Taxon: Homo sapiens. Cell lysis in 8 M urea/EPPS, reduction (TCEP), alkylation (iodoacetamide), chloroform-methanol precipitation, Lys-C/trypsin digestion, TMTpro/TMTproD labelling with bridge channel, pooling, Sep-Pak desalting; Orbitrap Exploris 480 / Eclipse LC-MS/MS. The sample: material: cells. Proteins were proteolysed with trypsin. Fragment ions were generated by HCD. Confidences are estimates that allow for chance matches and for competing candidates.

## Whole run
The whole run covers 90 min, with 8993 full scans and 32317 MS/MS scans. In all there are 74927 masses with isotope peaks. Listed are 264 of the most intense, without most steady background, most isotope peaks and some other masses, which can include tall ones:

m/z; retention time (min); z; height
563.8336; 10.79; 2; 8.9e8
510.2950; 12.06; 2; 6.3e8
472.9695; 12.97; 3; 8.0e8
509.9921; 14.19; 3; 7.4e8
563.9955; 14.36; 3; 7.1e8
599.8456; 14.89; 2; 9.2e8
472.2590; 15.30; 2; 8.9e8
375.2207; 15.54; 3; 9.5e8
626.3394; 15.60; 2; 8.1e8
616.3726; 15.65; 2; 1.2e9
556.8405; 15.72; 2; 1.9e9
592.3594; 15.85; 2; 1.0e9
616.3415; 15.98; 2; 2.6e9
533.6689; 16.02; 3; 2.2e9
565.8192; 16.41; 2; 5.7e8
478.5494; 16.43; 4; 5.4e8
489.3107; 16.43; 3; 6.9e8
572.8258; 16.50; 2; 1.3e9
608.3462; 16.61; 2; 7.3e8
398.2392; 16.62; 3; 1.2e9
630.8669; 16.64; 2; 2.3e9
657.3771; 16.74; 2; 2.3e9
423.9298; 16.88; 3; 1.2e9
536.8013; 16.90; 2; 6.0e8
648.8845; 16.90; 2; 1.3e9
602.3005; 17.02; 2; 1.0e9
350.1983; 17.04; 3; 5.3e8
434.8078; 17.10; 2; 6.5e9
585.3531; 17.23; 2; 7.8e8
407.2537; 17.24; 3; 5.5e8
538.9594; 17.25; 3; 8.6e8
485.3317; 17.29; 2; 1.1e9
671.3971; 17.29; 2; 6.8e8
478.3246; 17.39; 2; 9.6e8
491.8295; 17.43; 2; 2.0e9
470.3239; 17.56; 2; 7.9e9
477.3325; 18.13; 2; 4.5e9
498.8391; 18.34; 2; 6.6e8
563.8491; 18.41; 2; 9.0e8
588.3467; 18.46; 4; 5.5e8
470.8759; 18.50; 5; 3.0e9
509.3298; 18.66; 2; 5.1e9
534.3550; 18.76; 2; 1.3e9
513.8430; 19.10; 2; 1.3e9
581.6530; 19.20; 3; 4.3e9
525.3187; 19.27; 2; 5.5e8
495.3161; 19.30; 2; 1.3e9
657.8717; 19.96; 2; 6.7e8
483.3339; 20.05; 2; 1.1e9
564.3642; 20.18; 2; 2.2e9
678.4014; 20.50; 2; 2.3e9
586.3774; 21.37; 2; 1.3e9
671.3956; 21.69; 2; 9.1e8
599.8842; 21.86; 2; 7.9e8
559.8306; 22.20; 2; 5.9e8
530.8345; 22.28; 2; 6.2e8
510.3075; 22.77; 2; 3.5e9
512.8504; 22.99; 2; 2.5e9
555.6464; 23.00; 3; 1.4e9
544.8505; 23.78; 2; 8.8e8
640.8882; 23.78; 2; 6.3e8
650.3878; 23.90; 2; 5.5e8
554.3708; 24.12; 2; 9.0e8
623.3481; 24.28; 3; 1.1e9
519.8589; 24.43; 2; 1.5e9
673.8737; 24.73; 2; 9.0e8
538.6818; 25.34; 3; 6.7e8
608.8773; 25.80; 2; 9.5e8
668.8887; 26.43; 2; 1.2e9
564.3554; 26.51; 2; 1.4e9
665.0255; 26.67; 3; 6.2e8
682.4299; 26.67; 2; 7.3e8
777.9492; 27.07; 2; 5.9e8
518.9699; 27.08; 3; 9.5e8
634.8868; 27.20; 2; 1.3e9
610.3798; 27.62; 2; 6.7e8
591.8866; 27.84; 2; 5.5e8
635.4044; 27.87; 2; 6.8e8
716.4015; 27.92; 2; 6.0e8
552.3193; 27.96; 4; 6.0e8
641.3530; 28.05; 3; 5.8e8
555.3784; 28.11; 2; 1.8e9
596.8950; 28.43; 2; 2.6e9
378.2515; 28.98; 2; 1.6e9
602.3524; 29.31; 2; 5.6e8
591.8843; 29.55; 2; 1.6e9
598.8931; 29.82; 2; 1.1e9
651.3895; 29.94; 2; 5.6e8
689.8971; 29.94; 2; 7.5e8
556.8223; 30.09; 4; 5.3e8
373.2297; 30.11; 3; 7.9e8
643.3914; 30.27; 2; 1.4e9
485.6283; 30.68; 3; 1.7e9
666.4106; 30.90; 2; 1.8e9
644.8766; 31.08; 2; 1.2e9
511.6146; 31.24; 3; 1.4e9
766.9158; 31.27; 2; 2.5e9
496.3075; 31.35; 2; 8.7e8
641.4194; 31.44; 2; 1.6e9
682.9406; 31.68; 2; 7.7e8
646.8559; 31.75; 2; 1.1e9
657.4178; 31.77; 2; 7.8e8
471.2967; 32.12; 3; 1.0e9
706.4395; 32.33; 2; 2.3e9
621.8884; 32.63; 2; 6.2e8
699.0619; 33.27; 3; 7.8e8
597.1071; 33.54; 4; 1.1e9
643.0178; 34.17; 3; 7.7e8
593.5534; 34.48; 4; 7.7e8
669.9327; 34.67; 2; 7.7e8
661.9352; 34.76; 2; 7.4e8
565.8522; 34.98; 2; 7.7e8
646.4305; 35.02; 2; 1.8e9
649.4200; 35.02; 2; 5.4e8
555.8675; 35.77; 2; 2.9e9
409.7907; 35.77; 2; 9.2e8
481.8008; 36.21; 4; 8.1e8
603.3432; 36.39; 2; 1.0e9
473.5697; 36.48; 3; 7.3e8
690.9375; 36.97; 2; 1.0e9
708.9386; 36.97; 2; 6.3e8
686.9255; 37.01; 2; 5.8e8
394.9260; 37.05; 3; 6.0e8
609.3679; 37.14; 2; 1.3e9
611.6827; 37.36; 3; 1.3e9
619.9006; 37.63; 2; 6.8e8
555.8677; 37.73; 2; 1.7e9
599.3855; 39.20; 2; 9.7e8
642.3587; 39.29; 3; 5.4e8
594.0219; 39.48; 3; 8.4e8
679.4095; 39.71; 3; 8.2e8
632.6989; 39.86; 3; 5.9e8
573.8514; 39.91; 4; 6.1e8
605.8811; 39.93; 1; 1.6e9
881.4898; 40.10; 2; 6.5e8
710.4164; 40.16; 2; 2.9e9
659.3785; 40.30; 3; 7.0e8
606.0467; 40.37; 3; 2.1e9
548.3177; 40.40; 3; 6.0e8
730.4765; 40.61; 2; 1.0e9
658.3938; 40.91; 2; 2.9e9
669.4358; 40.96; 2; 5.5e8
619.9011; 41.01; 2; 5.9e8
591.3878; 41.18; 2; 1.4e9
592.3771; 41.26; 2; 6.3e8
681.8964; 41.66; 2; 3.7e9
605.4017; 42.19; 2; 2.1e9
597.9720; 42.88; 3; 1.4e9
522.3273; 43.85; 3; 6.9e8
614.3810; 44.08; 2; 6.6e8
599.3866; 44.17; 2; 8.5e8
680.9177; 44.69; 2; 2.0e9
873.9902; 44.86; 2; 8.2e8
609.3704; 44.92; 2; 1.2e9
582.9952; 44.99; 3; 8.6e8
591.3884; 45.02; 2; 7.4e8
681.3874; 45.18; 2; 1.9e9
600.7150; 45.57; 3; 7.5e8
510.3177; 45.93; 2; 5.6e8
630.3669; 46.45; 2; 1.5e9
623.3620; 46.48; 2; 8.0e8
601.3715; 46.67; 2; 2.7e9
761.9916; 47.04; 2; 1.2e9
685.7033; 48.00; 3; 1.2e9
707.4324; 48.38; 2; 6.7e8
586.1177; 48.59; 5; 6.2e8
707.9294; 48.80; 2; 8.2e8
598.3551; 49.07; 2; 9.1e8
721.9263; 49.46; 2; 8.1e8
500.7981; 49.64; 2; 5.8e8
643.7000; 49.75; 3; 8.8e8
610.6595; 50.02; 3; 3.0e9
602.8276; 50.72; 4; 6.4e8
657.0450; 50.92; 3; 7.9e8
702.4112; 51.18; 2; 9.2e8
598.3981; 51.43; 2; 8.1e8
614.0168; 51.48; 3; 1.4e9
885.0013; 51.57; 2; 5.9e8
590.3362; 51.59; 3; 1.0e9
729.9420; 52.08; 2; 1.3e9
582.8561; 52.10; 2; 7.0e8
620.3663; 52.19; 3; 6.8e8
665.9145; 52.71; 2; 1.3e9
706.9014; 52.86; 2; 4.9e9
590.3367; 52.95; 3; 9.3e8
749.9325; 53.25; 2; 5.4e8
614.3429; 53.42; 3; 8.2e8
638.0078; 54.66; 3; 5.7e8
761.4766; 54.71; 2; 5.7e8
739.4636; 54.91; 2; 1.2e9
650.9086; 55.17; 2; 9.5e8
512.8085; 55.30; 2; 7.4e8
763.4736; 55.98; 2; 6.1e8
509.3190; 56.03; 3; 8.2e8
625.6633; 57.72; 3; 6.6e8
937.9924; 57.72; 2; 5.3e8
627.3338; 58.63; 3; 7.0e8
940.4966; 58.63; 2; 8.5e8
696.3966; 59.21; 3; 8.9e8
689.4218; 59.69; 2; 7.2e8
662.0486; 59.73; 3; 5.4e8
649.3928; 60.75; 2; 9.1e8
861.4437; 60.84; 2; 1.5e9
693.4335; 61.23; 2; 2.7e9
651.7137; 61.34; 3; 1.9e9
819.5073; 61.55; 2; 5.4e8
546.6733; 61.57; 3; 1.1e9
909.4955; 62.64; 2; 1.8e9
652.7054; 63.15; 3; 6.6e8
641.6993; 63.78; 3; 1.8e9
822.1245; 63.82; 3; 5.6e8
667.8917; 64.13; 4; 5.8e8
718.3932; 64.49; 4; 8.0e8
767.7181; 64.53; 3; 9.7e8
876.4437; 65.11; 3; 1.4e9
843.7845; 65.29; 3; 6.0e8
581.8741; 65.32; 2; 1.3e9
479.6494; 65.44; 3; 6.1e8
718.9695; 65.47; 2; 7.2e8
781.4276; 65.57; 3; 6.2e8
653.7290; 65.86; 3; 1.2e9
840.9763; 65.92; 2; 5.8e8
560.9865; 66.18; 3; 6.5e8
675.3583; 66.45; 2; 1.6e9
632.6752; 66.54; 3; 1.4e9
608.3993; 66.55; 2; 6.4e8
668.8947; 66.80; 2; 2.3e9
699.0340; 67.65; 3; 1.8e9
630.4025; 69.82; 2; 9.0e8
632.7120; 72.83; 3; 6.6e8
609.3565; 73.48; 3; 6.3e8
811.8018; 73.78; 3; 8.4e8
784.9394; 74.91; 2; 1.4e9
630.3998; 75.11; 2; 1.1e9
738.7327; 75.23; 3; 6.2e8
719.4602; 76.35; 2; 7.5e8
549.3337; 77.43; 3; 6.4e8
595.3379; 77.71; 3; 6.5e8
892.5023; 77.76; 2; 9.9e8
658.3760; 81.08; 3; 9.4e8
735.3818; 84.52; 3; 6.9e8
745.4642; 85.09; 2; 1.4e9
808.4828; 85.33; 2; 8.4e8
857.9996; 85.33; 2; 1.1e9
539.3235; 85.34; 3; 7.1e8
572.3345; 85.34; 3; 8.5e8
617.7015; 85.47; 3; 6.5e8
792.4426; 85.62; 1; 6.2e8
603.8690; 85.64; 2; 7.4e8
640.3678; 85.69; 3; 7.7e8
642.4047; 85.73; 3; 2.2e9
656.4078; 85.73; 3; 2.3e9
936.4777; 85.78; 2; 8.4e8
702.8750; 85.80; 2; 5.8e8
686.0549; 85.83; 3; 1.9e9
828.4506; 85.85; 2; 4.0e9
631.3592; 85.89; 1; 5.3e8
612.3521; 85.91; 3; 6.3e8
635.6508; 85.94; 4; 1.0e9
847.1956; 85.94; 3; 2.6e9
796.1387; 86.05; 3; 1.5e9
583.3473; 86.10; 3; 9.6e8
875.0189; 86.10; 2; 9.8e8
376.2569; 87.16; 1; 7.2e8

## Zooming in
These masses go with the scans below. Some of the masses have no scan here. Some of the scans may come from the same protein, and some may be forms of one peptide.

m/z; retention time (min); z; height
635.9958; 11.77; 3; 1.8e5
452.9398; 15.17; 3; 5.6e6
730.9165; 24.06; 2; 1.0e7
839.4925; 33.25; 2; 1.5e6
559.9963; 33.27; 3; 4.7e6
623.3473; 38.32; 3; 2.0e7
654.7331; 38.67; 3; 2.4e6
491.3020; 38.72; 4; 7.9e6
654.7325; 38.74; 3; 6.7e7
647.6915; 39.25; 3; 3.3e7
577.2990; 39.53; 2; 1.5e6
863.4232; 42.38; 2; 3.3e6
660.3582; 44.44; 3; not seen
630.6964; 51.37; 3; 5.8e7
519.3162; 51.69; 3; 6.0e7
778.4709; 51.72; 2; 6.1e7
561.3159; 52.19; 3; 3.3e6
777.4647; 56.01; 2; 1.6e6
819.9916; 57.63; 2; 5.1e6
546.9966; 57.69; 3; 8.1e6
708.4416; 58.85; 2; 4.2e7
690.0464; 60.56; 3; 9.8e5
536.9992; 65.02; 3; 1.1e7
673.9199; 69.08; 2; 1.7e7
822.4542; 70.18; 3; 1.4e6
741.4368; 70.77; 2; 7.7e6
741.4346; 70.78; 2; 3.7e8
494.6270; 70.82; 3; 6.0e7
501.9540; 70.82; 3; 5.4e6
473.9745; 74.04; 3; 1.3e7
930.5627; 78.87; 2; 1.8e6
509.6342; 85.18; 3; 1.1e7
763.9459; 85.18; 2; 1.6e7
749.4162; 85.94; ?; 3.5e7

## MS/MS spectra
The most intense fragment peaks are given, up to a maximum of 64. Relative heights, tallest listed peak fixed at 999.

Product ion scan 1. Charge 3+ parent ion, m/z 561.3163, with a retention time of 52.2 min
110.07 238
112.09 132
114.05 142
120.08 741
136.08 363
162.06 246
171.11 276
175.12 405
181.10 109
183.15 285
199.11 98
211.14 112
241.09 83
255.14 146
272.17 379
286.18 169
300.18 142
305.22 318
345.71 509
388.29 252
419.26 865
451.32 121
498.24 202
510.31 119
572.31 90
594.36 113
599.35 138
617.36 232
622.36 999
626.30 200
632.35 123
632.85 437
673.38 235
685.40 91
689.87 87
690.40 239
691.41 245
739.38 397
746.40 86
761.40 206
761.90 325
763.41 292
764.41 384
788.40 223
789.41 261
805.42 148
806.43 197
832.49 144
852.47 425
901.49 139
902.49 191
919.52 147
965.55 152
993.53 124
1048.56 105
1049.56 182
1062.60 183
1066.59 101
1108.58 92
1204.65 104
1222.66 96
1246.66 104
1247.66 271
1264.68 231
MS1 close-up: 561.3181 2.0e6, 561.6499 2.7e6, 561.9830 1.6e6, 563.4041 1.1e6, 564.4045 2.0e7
Proposed sequence: [TMTpro]-NPTFLDYVRPR (near certain, 99%)
Source protein: Sterol O-acyltransferase 1 (SOAT1, P35610)
Fragment matches: 112.09 imm R-NH3 | 120.08 imm F | 136.08 imm Y | 175.12 y1+ | 255.14 y2-NH3+ | 272.17 y2+ | 305.22 cleaved tag | 345.71 y5++ | 419.26 b1+ | 510.31 y4-NH3+ | 599.35 b3-H2O+ | 617.36 b3+ | 632.35 y10++ | 673.38 y5-NH3+ | 690.40 y5+ | 788.40 y6-NH3+ | 805.42 y6+ | 901.49 y7-NH3+ | 1048.56 y8-NH3+ | 1246.66 y10-NH3+

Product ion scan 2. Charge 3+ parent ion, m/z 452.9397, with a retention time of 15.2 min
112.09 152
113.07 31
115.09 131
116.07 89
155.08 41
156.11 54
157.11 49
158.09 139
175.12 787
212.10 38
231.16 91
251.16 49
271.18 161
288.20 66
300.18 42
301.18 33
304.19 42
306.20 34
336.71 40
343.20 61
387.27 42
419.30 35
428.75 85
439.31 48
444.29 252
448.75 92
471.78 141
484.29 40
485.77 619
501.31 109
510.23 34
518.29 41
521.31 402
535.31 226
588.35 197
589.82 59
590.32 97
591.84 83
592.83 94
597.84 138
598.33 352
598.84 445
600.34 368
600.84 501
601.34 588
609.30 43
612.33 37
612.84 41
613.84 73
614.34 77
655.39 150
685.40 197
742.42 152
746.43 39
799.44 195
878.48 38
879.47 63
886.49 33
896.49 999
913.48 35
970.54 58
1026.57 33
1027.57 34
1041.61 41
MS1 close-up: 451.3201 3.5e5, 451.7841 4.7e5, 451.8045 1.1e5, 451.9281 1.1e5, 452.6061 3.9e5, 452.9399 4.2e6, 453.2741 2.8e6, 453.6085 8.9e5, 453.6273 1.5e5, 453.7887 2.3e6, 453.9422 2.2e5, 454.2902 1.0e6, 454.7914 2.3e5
Proposed sequence: [TMTpro]-RPGGPSNVLR (near certain, 99%)
Source protein: Vacuolar protein sorting-associated protein 53 homolog (VPS53, Q5VIR6)
Fragment matches: 112.09 imm R-NH3 | 155.08 int. PG | 157.11 y1-H2O+ | 158.09 y1-NH3+ | 175.12 y1+ | 212.10 int. PGG | 231.16 b1++ | 251.16 y4++ | 271.18 y2-NH3+ | 288.20 y2+ | 336.71 b4++ | 343.20 y6++ | 387.27 y3+ | 428.75 b6++ | 448.75 y9++ | 484.29 y4-NH3+ | 485.77 b7++ | 501.31 y4+ | 510.23 int. PGGPSN | 535.31 b8++ | 588.35 y5+ | 655.39 b4-NH3+ | 685.40 y6+ | 742.42 y7+ | 799.44 y8+ | 878.48 y9-H2O+ | 879.47 y9-NH3+ | 896.49 y9+ | 970.54 b7+

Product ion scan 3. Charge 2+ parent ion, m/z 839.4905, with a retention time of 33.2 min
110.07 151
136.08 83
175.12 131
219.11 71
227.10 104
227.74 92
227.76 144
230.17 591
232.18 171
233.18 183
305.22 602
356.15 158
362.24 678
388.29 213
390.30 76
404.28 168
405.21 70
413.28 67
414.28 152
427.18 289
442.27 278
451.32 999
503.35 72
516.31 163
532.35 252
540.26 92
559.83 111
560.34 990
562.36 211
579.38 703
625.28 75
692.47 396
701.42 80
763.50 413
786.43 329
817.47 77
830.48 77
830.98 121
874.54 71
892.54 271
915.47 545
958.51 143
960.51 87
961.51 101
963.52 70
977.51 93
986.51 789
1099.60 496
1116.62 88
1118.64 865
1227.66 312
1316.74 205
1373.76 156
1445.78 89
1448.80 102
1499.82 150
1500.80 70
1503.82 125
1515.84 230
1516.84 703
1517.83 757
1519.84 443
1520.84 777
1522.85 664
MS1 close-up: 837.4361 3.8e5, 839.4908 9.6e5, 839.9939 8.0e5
Proposed sequence: [TMTpro]-GPTPEEAIQK[TMTpro] (near certain, 99%)
Source protein: Charged multivesicular body protein 4a (CHMP4A, Q9BY43)
Fragment matches: 227.10 int. PE | 305.22 cleaved tag | 356.15 int. PEE | 362.24 b1+ | 427.18 int. PEEA | 451.32 y1+ | 532.35 a3+ | 540.26 int. PEEAI | 559.83 y7++ | 560.34 b3+ | 562.36 y2-NH3+ | 579.38 y2+ | 625.28 int. PTPEEA | 692.47 y3+ | 763.50 y4+ | 786.43 b5+ | 830.48 parent-H2O++ | 830.98 parent-NH3++ | 874.54 y5-H2O+ | 892.54 y5+ | 915.47 b6+ | 986.51 b7+ | 1099.60 b8+ | 1118.64 y7+ | 1227.66 b9+ | 1316.74 y9+

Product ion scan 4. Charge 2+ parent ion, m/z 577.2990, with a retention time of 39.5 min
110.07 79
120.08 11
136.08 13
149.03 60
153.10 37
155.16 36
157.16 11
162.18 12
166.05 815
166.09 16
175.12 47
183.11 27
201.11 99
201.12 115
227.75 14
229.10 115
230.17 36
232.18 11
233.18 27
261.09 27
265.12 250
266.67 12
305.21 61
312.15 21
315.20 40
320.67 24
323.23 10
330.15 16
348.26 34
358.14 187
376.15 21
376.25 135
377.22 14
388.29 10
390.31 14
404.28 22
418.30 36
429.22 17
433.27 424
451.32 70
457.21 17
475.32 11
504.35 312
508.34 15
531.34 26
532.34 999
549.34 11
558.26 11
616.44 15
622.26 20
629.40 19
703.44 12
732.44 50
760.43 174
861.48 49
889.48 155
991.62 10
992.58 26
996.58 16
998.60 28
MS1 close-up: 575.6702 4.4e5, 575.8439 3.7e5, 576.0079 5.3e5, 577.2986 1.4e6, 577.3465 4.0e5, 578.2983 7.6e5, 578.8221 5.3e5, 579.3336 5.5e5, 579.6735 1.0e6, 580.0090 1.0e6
Proposed sequence: [TMTpro]-AGVPMEVM[Oxidation] (near certain, 99%)
Source protein: 26S proteasome non-ATPase regulatory subunit 14 (PSMD14, O00487)
Fragment matches: 166.05 y1+ | 201.11 int. PM-CO | 201.12 y2-CH4SO+ | 229.10 int. PM | 261.09 int. ME | 265.12 y2+ | 305.21 cleaved tag | 348.26 a1+ | 358.14 int. PME | 376.15 y3-H2O+ | 376.25 b1+ | 433.27 b2+ | 457.21 int. VPME | 504.35 a3+ | 532.34 b3+ | 558.26 y5-CH4SO+ | 622.26 y5+ | 629.40 b4+ | 732.44 a5+ | 760.43 b5+ | 861.48 a6+ | 889.48 b6+

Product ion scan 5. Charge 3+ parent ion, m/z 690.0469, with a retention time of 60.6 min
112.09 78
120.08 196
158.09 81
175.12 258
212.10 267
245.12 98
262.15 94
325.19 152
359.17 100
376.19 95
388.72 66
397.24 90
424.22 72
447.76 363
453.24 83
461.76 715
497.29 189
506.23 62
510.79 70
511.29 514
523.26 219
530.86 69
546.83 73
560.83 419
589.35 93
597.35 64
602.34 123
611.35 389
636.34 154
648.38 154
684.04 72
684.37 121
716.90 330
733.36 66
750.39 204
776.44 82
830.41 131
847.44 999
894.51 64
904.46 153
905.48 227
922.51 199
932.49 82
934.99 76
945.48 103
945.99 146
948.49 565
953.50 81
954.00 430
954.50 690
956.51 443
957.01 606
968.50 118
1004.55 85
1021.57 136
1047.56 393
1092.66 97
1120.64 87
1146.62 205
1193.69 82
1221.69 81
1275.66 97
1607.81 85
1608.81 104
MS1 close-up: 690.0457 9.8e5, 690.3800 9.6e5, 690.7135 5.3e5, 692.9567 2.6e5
Proposed sequence: [TMTpro]-RGFQEVVTPNIFNSR (near certain, 99%)
Source protein: Threonine--tRNA ligase 1, cytoplasmic (TARS1, P26639)
Fragment matches: 112.09 imm R-NH3 | 120.08 imm F | 158.09 y1-NH3+ | 175.12 y1+ | 212.10 int. PN | 245.12 y2-NH3+ | 262.15 y2+ | 325.19 int. PNI | 359.17 y3-NH3+ | 376.19 y3+ | 388.72 b4-NH3++ | 397.24 b4++ | 424.22 y7++ | 453.24 b5-NH3++ | 461.76 b5++ | 506.23 y4-NH3+ | 511.29 b6++ | 523.26 y4+ | 560.83 b7++ | 602.34 b8-H2O++ | 611.35 b8++ | 636.34 y5+ | 648.38 b3-NH3+ | 684.04 parent-H2O+++ | 684.37 parent-NH3+++ | 716.90 b10++ | 733.36 y6-NH3+ | 750.39 y6+ | 776.44 b4-NH3+ | 830.41 y7-NH3+ | 847.44 y7+ | 894.51 a5+ | 905.48 b5-NH3+ | 922.51 b5+ | 948.49 y8+ | 1004.55 b6-NH3+ | 1021.57 b6+ | 1047.56 y9+ | 1120.64 b7+ | 1146.62 y10+ | 1193.69 a8+ | 1221.69 b8+ | 1607.81 y14+ | 1608.81 y14+ isotope

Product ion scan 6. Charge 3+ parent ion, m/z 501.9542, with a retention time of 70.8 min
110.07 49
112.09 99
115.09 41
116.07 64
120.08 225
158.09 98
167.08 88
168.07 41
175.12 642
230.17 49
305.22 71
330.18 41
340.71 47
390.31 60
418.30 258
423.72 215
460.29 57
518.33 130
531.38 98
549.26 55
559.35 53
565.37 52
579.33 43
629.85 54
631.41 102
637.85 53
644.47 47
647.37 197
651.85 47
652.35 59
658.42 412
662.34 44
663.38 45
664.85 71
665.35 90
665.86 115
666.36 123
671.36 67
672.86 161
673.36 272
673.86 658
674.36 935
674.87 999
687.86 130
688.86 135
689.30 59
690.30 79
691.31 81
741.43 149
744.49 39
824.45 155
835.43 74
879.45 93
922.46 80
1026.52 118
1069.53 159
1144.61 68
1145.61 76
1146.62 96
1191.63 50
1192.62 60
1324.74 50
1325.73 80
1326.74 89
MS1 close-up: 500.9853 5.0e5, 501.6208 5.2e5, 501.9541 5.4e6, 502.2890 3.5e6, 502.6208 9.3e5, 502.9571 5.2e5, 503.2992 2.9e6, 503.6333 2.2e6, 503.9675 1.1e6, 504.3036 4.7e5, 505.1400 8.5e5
Proposed sequence: [TMTpro]-LFSGDVVLTAR plus a sodium ion in place of a proton (+21.982 Da), site not determined (very likely, 90%)
Source protein: Carbonyl reductase [NADPH] 1 (CBR1, P16152)
Fragment matches: 112.09 imm R-NH3 | 120.08 imm F | 158.09 y1-NH3+ | 175.12 y1+ | 305.22 cleaved tag | 330.18 y3-NH3+ | 390.31 a1+ | 418.30 b1+ | 460.29 y4+ | 559.35 y5+ | 658.42 y6+ | 835.43 y8-NH3+ | 922.46 y9-NH3+ | 1069.53 y10-NH3+

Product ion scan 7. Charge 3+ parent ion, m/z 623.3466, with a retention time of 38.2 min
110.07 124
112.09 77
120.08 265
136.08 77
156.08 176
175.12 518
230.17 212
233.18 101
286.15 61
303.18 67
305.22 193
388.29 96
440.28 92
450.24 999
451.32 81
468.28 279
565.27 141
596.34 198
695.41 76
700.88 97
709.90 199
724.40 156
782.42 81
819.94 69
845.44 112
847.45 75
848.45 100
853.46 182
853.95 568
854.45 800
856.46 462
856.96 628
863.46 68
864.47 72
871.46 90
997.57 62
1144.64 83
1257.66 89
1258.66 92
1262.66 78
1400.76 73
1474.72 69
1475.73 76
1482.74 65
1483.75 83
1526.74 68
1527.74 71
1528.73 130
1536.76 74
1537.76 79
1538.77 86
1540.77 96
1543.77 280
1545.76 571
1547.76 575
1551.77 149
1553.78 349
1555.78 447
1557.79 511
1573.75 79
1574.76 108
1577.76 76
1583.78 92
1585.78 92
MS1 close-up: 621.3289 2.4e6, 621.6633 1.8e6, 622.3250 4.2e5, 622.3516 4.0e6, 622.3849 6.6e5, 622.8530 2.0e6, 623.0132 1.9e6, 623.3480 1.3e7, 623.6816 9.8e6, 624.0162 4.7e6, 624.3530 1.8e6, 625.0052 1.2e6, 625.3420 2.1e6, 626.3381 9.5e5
Proposed sequence: [TMTpro]-YQQFK[TMTpro]DFQR (near certain, 99%)
Source protein: Spliceosome RNA helicase DDX39B (DDX39B, Q13838) (or a close relative)
Fragment matches: 112.09 imm R-NH3 | 120.08 imm F | 136.08 imm Y | 175.12 y1+ | 286.15 y2-NH3+ | 303.18 y2+ | 305.22 cleaved tag | 440.28 a1+ | 450.24 y3+ | 468.28 b1+ | 565.27 y4+ | 596.34 b2+ | 695.41 int. FK[TMTpro]D | 700.88 y8++ | 709.90 b6++ | 724.40 b3+ | 853.46 b4-H2O+ | 871.46 b4+ | 997.57 y5+ | 1144.64 y6+ | 1400.76 y8+

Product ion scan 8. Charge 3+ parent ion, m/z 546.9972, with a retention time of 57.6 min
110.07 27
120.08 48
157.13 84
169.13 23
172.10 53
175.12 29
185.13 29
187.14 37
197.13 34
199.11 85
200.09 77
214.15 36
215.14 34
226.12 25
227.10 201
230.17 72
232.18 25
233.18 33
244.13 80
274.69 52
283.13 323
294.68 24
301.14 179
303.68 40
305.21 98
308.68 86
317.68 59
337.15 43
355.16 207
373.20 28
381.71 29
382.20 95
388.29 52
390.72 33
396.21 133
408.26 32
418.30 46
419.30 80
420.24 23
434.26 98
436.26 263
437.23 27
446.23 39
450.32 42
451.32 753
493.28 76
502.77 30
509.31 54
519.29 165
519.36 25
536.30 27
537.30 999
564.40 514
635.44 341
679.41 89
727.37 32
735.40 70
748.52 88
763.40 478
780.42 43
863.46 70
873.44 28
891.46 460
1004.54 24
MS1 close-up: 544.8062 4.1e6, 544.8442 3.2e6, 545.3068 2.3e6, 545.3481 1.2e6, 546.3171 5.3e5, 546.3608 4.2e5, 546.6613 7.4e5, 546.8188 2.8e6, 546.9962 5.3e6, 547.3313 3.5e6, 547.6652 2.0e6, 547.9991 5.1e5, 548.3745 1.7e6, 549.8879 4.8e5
Proposed sequence: [TMTpro]-MTPEQLAIK[TMTpro] (near certain, 99%)
Source protein: 26S proteasome non-ATPase regulatory subunit 14 (PSMD14, O00487)
Fragment matches: 157.13 int. LA-CO | 185.13 int. LA | 199.11 int. TP | 227.10 int. PE | 305.21 cleaved tag | 337.15 int. PEQ-H2O | 355.16 int. PEQ | 408.26 a1+ | 436.26 b1+ | 451.32 y1+ | 509.31 a2+ | 519.29 b2-H2O+ | 537.30 b2+ | 564.40 y2+ | 635.44 y3+ | 735.40 a4+ | 748.52 y4+ | 763.40 b4+ | 863.46 a5+ | 873.44 b5-H2O+ | 891.46 b5+ | 1004.54 b6+

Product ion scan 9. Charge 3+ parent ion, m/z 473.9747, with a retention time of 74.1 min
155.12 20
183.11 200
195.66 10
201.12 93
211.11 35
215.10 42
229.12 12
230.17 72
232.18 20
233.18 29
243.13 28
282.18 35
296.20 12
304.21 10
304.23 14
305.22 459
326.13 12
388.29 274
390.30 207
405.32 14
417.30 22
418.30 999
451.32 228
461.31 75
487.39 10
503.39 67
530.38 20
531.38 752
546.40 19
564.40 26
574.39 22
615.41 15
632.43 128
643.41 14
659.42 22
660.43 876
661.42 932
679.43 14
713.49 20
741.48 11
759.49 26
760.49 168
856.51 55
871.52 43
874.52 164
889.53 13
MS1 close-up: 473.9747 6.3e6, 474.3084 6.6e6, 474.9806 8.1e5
Proposed sequence: [TMTpro]-IIGHMLK[TMTpro] (likely, 80%); anything else (long shot, 20%)
Source protein: Platelet-activating factor acetylhydrolase (PLA2G7, Q13093), if the peptide is right
Fragment matches: 305.22 cleaved tag | 390.30 a1+ | 418.30 b1+ | 451.32 y1+ | 503.39 a2+ | 531.38 b2+ | 546.40 y2-H2O+ | 564.40 y2+ | 856.51 b5+ | 889.53 y5+

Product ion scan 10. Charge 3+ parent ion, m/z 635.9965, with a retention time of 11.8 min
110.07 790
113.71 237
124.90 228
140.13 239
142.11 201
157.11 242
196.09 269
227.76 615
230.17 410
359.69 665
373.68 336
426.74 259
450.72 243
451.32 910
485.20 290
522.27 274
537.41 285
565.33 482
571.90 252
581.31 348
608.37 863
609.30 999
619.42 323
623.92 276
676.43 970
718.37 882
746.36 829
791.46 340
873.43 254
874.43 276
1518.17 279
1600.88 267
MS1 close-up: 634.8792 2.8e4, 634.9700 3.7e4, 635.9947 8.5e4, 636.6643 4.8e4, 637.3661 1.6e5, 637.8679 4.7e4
Proposed sequence: [TMTpro]-GC[Carbamidomethyl]SHPGGSADGPAK[TMTpro] (near certain, 99%)
Source protein: DNA repair protein complementing XP-C cells (XPC, Q01831)
Fragment matches: 110.07 imm H | 373.68 b4++ | 450.72 b6++ | 451.32 y1+ | 522.27 b2+ | 581.31 a3+ | 609.30 b3+ | 619.42 y3+ | 676.43 y4+ | 718.37 a4+ | 746.36 b4+ | 791.46 y5+

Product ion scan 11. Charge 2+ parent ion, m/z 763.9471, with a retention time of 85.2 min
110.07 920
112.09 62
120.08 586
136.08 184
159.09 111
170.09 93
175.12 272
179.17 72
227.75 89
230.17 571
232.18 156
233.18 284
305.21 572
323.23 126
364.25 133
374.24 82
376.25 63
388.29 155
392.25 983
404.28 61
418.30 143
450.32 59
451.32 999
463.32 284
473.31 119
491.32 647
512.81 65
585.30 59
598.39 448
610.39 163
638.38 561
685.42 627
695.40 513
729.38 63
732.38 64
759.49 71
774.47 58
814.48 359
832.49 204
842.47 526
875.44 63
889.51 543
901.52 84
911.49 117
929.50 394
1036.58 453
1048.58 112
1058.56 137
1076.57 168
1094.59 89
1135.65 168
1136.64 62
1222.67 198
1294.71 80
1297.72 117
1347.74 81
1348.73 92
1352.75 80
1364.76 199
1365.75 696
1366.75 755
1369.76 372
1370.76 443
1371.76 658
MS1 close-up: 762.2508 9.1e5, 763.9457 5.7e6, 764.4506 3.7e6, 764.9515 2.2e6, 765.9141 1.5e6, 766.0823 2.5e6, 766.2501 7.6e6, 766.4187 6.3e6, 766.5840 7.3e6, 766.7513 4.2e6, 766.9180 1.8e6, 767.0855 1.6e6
Proposed sequence: [TMTpro]-SVFGFSFK[TMTpro] (near certain, 99%)
Source protein: Threonine--tRNA ligase 1, cytoplasmic (TARS1, P26639)
Fragment matches: 120.08 imm F | 305.21 cleaved tag | 364.25 a1+ | 392.25 b1+ | 451.32 y1+ | 463.32 a2+ | 473.31 b2-H2O+ | 491.32 b2+ | 598.39 y2+ | 610.39 a3+ | 638.38 b3+ | 685.42 y3+ | 695.40 b4+ | 814.48 y4-H2O+ | 832.49 y4+ | 842.47 b5+ | 889.51 y5+ | 901.52 a6+ | 911.49 b6-H2O+ | 929.50 b6+ | 1036.58 y6+ | 1048.58 a7+ | 1058.56 b7-H2O+ | 1076.57 b7+ | 1135.65 y7+

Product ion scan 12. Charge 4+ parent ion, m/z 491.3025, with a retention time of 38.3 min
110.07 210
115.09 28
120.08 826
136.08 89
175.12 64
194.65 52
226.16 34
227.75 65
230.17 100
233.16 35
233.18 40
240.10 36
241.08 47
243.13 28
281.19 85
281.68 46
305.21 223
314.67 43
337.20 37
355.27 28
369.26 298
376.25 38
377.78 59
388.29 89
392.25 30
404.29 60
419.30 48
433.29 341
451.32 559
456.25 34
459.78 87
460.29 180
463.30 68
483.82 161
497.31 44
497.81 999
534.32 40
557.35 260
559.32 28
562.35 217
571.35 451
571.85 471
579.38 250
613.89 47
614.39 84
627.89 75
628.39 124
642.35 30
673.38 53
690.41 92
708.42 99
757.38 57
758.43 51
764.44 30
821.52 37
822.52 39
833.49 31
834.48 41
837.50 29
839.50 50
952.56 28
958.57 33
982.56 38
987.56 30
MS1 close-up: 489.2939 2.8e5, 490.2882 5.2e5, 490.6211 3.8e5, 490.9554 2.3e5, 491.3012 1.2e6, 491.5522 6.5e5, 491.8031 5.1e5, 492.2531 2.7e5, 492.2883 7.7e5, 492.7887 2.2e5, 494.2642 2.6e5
Proposed sequence: [TMTpro]-K[TMTpro]QEFLEQK[TMTpro] (near certain, 99%)
Source protein: Charged multivesicular body protein 4a (CHMP4A, Q9BY43)
Fragment matches: 120.08 imm F | 226.16 y1++ | 243.13 int. LE | 281.68 y2-NH3++ | 305.21 cleaved tag | 369.26 b1++ | 433.29 b2++ | 451.32 y1+ | 497.81 b3++ | 562.35 y2-NH3+ | 571.35 b4++ | 571.85 b4++ isotope | 579.38 y2+ | 627.89 b5++ | 690.41 y3-H2O+ | 708.42 y3+

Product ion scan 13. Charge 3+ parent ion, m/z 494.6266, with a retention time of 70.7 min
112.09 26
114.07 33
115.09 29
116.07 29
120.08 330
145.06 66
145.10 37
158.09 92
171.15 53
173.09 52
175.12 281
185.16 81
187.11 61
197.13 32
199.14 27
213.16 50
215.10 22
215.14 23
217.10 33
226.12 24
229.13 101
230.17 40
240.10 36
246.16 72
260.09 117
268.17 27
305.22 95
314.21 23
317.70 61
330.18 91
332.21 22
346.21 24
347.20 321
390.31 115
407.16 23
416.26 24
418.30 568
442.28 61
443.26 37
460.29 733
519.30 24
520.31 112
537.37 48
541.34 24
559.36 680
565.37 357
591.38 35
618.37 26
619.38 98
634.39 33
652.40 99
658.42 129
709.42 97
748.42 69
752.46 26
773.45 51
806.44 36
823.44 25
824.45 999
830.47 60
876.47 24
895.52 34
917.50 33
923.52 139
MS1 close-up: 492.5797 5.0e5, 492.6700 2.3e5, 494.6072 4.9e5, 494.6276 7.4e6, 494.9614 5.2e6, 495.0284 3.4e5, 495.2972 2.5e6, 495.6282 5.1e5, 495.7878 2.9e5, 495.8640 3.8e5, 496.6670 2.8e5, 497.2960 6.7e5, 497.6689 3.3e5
Compared with scan 6, this peptide measures about 21.98 Da lighter. Shared peaks include that scan's b1+, y1+, y4+, y5+ and y6+.
Proposed sequence: [TMTpro]-LFSGDVVLTAR (near certain, 99%)
Source protein: Carbonyl reductase [NADPH] 1 (CBR1, P16152)
Fragment matches: 112.09 imm R-NH3 | 120.08 imm F | 145.06 int. SG | 145.10 int. TA-CO | 158.09 y1-NH3+ | 171.15 int. VV-CO | 173.09 int. TA | 175.12 y1+ | 185.16 int. VL-CO | 187.11 int. DV-CO | 197.13 int. LT-H2O | 199.14 int. VV | 213.16 int. VL | 215.10 int. DV | 215.14 int. LT | 229.13 y2-NH3+ | 246.16 y2+ | 260.09 int. SGD | 305.22 cleaved tag | 314.21 int. VLT | 330.18 y3-NH3+ | 347.20 y3+ | 390.31 a1+ | 407.16 int. FSGD | 418.30 b1+ | 442.28 y4-H2O+ | 443.26 y4-NH3+ | 460.29 y4+ | 537.37 a2+ | 541.34 y5-H2O+ | 559.36 y5+ | 565.37 b2+ | 634.39 b3-H2O+ | 652.40 b3+ | 658.42 y6+ | 709.42 b4+ | 773.45 y7+ | 806.44 b5-H2O+ | 824.45 b5+ | 830.47 y8+ | 895.52 a6+ | 917.50 y9+ | 923.52 b6+

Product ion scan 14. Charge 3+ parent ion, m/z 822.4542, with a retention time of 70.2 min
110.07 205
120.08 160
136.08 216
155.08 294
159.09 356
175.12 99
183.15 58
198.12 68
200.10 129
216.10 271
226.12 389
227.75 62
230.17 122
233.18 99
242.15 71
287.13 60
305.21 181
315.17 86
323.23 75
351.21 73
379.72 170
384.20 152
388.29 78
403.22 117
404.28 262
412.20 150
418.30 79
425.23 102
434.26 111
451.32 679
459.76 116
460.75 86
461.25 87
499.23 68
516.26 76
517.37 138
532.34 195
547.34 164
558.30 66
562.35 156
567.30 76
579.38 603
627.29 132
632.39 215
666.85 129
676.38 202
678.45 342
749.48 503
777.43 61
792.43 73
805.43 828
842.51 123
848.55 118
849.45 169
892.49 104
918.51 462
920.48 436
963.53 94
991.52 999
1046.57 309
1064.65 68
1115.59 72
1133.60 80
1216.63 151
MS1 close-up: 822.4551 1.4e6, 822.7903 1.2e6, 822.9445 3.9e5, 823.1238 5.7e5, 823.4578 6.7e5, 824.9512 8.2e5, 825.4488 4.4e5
Proposed sequence: [TMTpro]-VLDC[Carbamidomethyl]GAAPGAWSQVAVQK[TMTpro] (near certain, 99%)
Source protein: rRNA methyltransferase 2, mitochondrial (MRM2, Q9UI43)
Fragment matches: 155.08 int. PG | 159.09 imm W | 200.10 int. GAA | 216.10 int. SQ | 226.12 int. APG | 305.21 cleaved tag | 315.17 int. SQV | 404.28 b1+ | 412.20 int. PGAW | 451.32 y1+ | 517.37 b2+ | 562.35 y2-NH3+ | 579.38 y2+ | 627.29 int. PGAWSQ | 632.39 b3+ | 678.45 y3+ | 749.48 y4+ | 792.43 b4+ | 848.55 y5+ | 849.45 b5+ | 892.49 a6+ | 920.48 b6+ | 963.53 a7+ | 991.52 b7+ | 1216.63 b10+

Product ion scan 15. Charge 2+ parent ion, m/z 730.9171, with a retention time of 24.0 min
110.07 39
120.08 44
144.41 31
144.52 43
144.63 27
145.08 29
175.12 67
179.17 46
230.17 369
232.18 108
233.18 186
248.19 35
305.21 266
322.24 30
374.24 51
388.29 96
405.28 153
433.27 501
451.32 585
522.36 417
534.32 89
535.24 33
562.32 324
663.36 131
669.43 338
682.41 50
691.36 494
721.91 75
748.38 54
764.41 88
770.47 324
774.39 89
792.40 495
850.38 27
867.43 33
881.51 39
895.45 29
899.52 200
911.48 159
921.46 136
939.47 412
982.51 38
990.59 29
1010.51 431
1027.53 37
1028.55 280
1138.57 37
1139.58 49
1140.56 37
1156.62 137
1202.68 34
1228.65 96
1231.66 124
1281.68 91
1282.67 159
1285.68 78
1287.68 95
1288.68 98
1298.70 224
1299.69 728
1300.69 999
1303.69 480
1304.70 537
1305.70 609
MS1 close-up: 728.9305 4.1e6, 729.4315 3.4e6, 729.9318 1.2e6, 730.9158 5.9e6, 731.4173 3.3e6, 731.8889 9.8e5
Proposed sequence: [TMTpro]-QEETFAK[TMTpro] (near certain, 99%)
Source protein: DNA repair protein complementing XP-C cells (XPC, Q01831)
Fragment matches: 120.08 imm F | 305.21 cleaved tag | 405.28 a1+ | 433.27 b1+ | 451.32 y1+ | 522.36 y2+ | 534.32 a2+ | 562.32 b2+ | 663.36 a3+ | 669.43 y3+ | 691.36 b3+ | 721.91 parent-H2O++ | 764.41 a4+ | 770.47 y4+ | 774.39 b4-H2O+ | 792.40 b4+ | 881.51 y5-H2O+ | 899.52 y5+ | 911.48 a5+ | 921.46 b5-H2O+ | 939.47 b5+ | 982.51 a6+ | 1010.51 b6+ | 1028.55 y6+

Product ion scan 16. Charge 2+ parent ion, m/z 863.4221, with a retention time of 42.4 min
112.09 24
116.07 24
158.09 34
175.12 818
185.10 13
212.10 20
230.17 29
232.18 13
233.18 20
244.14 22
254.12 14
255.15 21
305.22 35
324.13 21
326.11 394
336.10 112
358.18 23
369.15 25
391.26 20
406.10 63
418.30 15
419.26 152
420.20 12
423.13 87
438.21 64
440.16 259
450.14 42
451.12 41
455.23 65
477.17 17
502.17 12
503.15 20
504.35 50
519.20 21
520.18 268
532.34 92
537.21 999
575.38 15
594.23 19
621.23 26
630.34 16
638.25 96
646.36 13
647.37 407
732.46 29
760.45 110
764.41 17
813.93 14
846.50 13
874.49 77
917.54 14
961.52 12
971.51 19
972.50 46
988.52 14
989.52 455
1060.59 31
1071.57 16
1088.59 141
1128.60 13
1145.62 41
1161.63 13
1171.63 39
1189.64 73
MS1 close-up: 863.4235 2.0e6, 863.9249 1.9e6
Proposed sequence: [TMTpro]-NIDINDVTPNC[Trioxidation]R (very likely, 90%)
Source protein: 26S proteasome regulatory subunit 8 (PSMC5, P62195)
Fragment matches: 112.09 imm R-NH3 | 158.09 y1-NH3+ | 175.12 y1+ | 212.10 int. PN | 305.22 cleaved tag | 326.11 y2+ | 391.26 a1+ | 419.26 b1+ | 423.13 y3-NH3+ | 440.16 y3+ | 504.35 a2+ | 519.20 y4-H2O+ | 520.18 y4-NH3+ | 532.34 b2+ | 537.21 y4+ | 621.23 y5-NH3+ | 630.34 b3-NH3+ | 638.25 y5+ | 647.37 b3+ | 732.46 a4+ | 760.45 b4+ | 846.50 a5+ | 874.49 b5+ | 961.52 a6+ | 971.51 b6-H2O+ | 972.50 b6-NH3+ | 989.52 b6+ | 1060.59 a7+ | 1071.57 b7-NH3+ | 1088.59 b7+ | 1171.63 b8-H2O+ | 1189.64 b8+

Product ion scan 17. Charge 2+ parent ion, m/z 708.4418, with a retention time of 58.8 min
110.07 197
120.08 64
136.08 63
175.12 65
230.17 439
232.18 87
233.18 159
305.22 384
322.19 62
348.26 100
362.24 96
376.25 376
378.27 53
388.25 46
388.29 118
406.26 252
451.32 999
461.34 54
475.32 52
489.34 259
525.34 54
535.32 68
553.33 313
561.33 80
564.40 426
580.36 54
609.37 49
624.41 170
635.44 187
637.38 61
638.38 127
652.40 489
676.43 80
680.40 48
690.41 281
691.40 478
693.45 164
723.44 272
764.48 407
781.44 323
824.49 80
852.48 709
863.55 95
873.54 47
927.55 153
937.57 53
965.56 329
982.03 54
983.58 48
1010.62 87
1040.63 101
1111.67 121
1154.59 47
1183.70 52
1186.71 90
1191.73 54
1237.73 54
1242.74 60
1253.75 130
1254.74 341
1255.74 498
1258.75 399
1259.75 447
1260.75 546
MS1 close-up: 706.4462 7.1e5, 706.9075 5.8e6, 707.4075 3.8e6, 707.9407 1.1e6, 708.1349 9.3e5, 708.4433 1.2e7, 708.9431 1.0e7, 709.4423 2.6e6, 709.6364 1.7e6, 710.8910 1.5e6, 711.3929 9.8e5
Proposed sequence: [TMTpro]-ALYEALK[TMTpro] (toss-up, 50%); [TMTpro]-ALYEAIK[TMTpro] (toss-up, 50%)
The I/L forms fit the peaks equally well.
Source protein: F-box only protein 9 (FBXO9, Q9UK97) (or a close relative)
Fragment matches, taking the likeliest candidate: 136.08 imm Y | 305.22 cleaved tag | 348.26 a1+ | 376.25 b1+ | 451.32 y1+ | 461.34 a2+ | 489.34 b2+ | 564.40 y2+ | 624.41 a3+ | 635.44 y3+ | 652.40 b3+ | 764.48 y4+ | 781.44 b4+ | 824.49 a5+ | 852.48 b5+ | 927.55 y5+ | 937.57 a6+ | 965.56 b6+ | 1040.63 y6+

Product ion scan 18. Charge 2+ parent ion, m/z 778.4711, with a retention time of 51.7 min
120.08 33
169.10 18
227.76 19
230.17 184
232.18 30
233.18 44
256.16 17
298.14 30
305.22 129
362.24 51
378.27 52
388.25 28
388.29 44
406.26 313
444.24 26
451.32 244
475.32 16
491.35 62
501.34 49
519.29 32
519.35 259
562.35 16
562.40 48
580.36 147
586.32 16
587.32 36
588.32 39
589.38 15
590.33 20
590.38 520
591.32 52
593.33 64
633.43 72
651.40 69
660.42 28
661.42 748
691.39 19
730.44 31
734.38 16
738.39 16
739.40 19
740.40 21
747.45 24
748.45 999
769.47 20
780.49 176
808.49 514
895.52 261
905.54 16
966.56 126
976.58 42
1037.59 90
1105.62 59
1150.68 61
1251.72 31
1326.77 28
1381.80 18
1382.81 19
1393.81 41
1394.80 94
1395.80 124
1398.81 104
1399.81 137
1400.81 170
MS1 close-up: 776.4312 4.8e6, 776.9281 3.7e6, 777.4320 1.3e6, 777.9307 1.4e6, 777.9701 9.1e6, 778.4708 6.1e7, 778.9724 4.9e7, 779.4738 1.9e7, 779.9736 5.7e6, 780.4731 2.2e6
Proposed sequence: [TMTpro]-TLAAFPAEK[TMTpro] (near certain, 99%)
Source protein: Serine/threonine-protein phosphatase CPPED1 (CPPED1, Q9BRF8)
Fragment matches: 120.08 imm F | 169.10 int. PA | 256.16 int. LAA | 298.14 int. PAE | 305.22 cleaved tag | 378.27 a1+ | 406.26 b1+ | 451.32 y1+ | 491.35 a2+ | 501.34 b2-H2O+ | 519.35 b2+ | 562.35 y2-H2O+ | 580.36 y2+ | 590.38 b3+ | 633.43 a4+ | 651.40 y3+ | 661.42 b4+ | 730.44 y4-H2O+ | 748.45 y4+ | 769.47 parent-H2O++ | 780.49 a5+ | 808.49 b5+ | 895.52 y5+ | 905.54 b6+ | 966.56 y6+ | 976.58 b7+ | 1037.59 y7+ | 1105.62 b8+ | 1150.68 y8+

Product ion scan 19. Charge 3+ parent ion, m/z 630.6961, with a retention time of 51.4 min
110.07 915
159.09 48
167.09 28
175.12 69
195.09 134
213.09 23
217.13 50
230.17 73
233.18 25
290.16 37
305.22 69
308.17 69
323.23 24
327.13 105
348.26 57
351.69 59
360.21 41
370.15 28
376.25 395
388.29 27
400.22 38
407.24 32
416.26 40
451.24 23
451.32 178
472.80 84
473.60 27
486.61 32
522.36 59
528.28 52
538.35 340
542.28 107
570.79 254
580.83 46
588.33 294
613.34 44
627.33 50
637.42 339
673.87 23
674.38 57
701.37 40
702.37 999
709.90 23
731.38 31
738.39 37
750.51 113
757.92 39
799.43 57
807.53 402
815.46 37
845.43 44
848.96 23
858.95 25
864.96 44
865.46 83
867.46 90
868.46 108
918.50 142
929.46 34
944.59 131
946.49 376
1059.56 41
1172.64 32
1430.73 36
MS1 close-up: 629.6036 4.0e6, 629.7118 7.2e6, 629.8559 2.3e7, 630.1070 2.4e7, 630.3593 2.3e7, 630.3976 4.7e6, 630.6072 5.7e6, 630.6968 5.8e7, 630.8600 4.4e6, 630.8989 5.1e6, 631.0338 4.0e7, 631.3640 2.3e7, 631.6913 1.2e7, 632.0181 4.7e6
Proposed sequence: [TMTpro]-APDNPFHGIVSK[TMTpro] (near certain, 99%)
Source protein: Vacuolar protein sorting-associated protein 53 homolog (VPS53, Q5VIR6)
Fragment matches: 110.07 imm H | 167.09 int. HG-CO | 195.09 int. HG | 213.09 int. PD | 305.22 cleaved tag | 308.17 int. HGI | 327.13 int. PDN | 348.26 a1+ | 376.25 b1+ | 407.24 int. HGIV | 451.32 y1+ | 472.80 y6++ | 538.35 y2+ | 542.28 b7++ | 570.79 b8++ | 588.33 b3+ | 627.33 b9++ | 637.42 y3+ | 674.38 a4+ | 702.37 b4+ | 750.51 y4+ | 757.92 y11++ | 799.43 b5+ | 807.53 y5+ | 918.50 a6+ | 929.46 b6-NH3+ | 944.59 y6+ | 946.49 b6+

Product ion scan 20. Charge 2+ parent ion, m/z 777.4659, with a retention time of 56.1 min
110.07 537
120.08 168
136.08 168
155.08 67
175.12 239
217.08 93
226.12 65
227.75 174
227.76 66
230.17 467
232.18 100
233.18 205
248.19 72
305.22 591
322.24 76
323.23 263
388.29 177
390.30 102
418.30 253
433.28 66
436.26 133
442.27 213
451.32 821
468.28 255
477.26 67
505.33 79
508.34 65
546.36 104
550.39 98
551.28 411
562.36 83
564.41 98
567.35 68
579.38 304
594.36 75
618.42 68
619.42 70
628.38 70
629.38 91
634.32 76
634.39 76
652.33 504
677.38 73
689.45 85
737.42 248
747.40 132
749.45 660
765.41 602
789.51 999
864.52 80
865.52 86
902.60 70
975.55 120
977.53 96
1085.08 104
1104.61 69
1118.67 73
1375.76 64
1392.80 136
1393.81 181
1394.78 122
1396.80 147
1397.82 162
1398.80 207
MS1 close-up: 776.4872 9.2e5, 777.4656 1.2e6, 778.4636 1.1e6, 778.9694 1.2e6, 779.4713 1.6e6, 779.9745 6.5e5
Proposed sequence: [TMTpro]-MDTLPIQK[TMTpro] (near certain, 99%)
Source protein: Metalloendopeptidase OMA1, mitochondrial (OMA1, Q96E52)
Fragment matches: 305.22 cleaved tag | 436.26 b1+ | 451.32 y1+ | 551.28 b2+ | 562.36 y2-NH3+ | 579.38 y2+ | 634.32 b3-H2O+ | 652.33 b3+ | 737.42 a4+ | 747.40 b4-H2O+ | 765.41 b4+ | 789.51 y4+ | 902.60 y5+ | 975.55 b6+ | 1118.67 y7+

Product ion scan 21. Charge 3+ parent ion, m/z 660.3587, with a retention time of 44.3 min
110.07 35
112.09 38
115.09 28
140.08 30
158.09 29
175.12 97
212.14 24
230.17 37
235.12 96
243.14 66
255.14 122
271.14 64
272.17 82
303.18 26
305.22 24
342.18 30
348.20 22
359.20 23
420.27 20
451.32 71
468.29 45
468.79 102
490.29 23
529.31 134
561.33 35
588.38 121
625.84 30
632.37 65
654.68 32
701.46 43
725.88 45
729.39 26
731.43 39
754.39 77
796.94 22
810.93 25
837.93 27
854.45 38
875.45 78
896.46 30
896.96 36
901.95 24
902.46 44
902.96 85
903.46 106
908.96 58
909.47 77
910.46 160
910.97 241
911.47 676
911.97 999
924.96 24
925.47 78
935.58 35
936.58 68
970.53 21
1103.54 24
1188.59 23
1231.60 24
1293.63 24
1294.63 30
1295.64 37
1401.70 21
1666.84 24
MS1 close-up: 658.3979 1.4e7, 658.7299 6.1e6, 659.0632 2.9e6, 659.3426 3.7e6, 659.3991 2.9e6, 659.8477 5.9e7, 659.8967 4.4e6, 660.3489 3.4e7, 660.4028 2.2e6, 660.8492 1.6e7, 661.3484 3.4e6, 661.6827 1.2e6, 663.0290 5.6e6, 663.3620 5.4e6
Proposed sequence: [TMTpro]-GQAAVQQLQAEGLSPR and a sodium ion in place of a proton (+21.982 Da), position not fixed by the fragments (very likely, 90%)
Source protein: Carbonyl reductase [NADPH] 1 (CBR1, P16152) (or a close relative)
Fragment matches: 112.09 imm R-NH3 | 158.09 y1-NH3+ | 175.12 y1+ | 255.14 y2-NH3+ | 272.17 y2+ | 305.22 cleaved tag | 342.18 y3-NH3+ | 359.20 y3+ | 490.29 b2+ | 529.31 y5+ | 561.33 b3+ | 632.37 b4+ | 654.68 parent-NH3+++ | 731.43 b5+ | 970.53 b7-NH3+ | 1103.54 y10-NH3+ | 1231.60 y11-NH3+ | 1401.70 y13-NH3+

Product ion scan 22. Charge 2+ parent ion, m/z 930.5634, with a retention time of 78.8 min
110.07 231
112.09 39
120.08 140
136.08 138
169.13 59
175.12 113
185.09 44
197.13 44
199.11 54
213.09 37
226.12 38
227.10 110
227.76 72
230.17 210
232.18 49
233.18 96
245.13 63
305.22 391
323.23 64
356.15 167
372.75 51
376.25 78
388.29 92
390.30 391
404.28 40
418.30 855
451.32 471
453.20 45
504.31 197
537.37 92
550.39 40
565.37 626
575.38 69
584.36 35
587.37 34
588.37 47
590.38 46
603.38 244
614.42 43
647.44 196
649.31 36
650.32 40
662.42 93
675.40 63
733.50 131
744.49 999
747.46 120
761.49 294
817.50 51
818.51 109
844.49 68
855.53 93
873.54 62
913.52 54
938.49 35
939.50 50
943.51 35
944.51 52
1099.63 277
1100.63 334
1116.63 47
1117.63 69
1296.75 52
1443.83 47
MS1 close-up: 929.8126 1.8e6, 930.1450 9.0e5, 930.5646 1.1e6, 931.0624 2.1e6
Proposed sequence: [TMTpro]-IFPVPEEPPVK[TMTpro] (near certain, 99%)
Source protein: E3 SUMO-protein ligase ZBED1 (ZBED1, O96006)
Fragment matches: 120.08 imm F | 169.13 int. PV-CO | 197.13 int. PV | 199.11 int. PE-CO | 227.10 int. PE | 245.13 int. FP | 305.22 cleaved tag | 356.15 int. PEE | 390.30 a1+ | 418.30 b1+ | 451.32 y1+ | 453.20 int. PEEP | 537.37 a2+ | 550.39 y2+ | 565.37 b2+ | 647.44 y3+ | 662.42 b3+ | 733.50 a4+ | 744.49 y4+ | 761.49 b4+ | 855.53 y5-H2O+ | 873.54 y5+ | 1099.63 y7+ | 1100.63 y7+ isotope | 1116.63 b7+

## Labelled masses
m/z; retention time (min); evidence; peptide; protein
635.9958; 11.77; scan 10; [TMTpro]-GC[Carbamidomethyl]SHPGGSADGPAK[TMTpro]; XPC
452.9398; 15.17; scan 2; [TMTpro]-RPGGPSNVLR; VPS53
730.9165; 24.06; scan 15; [TMTpro]-QEETFAK[TMTpro]; XPC
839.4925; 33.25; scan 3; [TMTpro]-GPTPEEAIQK[TMTpro]; CHMP4A
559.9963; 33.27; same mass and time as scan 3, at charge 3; [TMTpro]-GPTPEEAIQK[TMTpro]; CHMP4A
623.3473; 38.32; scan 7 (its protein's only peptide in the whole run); [TMTpro]-YQQFK[TMTpro]DFQR; DDX39B (or a close relative) (rests on one peptide)
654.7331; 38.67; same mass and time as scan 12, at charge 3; [TMTpro]-K[TMTpro]QEFLEQK[TMTpro]; CHMP4A
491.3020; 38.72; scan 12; [TMTpro]-K[TMTpro]QEFLEQK[TMTpro]; CHMP4A
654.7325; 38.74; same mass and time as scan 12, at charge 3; [TMTpro]-K[TMTpro]QEFLEQK[TMTpro]; CHMP4A
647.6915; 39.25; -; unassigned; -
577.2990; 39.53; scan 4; [TMTpro]-AGVPMEVM[Oxidation]; PSMD14
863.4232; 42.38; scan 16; [TMTpro]-NIDINDVTPNC[Trioxidation]R; PSMC5
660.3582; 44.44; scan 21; [TMTpro]-GQAAVQQLQAEGLSPR with a sodium ion in place of a proton (+21.982 Da) (unlocalised); CBR1 (or a close relative)
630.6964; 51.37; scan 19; [TMTpro]-APDNPFHGIVSK[TMTpro]; VPS53
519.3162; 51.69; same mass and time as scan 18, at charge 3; [TMTpro]-TLAAFPAEK[TMTpro]; CPPED1
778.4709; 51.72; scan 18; [TMTpro]-TLAAFPAEK[TMTpro]; CPPED1
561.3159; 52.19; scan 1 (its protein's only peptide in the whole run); [TMTpro]-NPTFLDYVRPR; SOAT1 (rests on one peptide)
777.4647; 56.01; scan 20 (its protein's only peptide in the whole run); [TMTpro]-MDTLPIQK[TMTpro]; OMA1 (rests on one peptide)
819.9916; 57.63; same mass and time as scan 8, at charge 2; [TMTpro]-MTPEQLAIK[TMTpro]; PSMD14
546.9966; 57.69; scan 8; [TMTpro]-MTPEQLAIK[TMTpro]; PSMD14
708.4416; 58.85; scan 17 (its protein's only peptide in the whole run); [TMTpro]-ALYEALK[TMTpro] (I or L uncertain); FBXO9 (or a close relative) (rests on one peptide)
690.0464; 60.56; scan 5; [TMTpro]-RGFQEVVTPNIFNSR; TARS1
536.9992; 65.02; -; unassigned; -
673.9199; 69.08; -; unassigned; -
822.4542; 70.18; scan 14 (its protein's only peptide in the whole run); [TMTpro]-VLDC[Carbamidomethyl]GAAPGAWSQVAVQK[TMTpro]; MRM2 (rests on one peptide)
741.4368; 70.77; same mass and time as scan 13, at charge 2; [TMTpro]-LFSGDVVLTAR; CBR1
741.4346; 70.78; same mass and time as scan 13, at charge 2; [TMTpro]-LFSGDVVLTAR; CBR1
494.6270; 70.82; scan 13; [TMTpro]-LFSGDVVLTAR; CBR1
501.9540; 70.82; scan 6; [TMTpro]-LFSGDVVLTAR and a sodium ion in place of a proton (+21.982 Da), position not fixed by the fragments; CBR1
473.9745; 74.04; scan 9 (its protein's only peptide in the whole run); [TMTpro]-IIGHMLK[TMTpro] (uncertain); PLA2G7, if the peptide is right (rests on one peptide)
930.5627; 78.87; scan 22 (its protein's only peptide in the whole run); [TMTpro]-IFPVPEEPPVK[TMTpro]; ZBED1 (rests on one peptide)
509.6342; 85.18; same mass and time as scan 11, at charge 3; [TMTpro]-SVFGFSFK[TMTpro]; TARS1
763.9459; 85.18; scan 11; [TMTpro]-SVFGFSFK[TMTpro]; TARS1
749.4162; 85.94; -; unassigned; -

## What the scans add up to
- Scans 2 and 19: 2 peptides of Vacuolar protein sorting-associated protein 53 homolog (VPS53, Q5VIR6). These scans cover residues 230-239 and 412-423 of its 832 residues.
- Scans 3 and 12: 2 peptides of Charged multivesicular body protein 4a (CHMP4A, Q9BY43). These scans cover residues 16-25 and 36-43 of its 222 residues.
- Scans 4 and 8: 2 peptides of 26S proteasome non-ATPase regulatory subunit 14 (PSMD14, O00487). These scans cover residues 47-54 and 265-273 of its 310 residues.
- Scans 5 and 11: 2 peptides of Threonine--tRNA ligase 1, cytoplasmic (TARS1, P26639). These scans cover residues 367-381 and 488-495 of its 723 residues.
- Scans 6, 13 and 21: 2 peptides of Carbonyl reductase [NADPH] 1 (CBR1, P16152). These scans cover residues 28-38 and 43-58 of its 277 residues. 1 of the peptides could also come from a close relative.
- Scans 10 and 15: 2 peptides of DNA repair protein complementing XP-C cells (XPC, Q01831). These scans cover residues 59-72 and 368-374 of its 940 residues.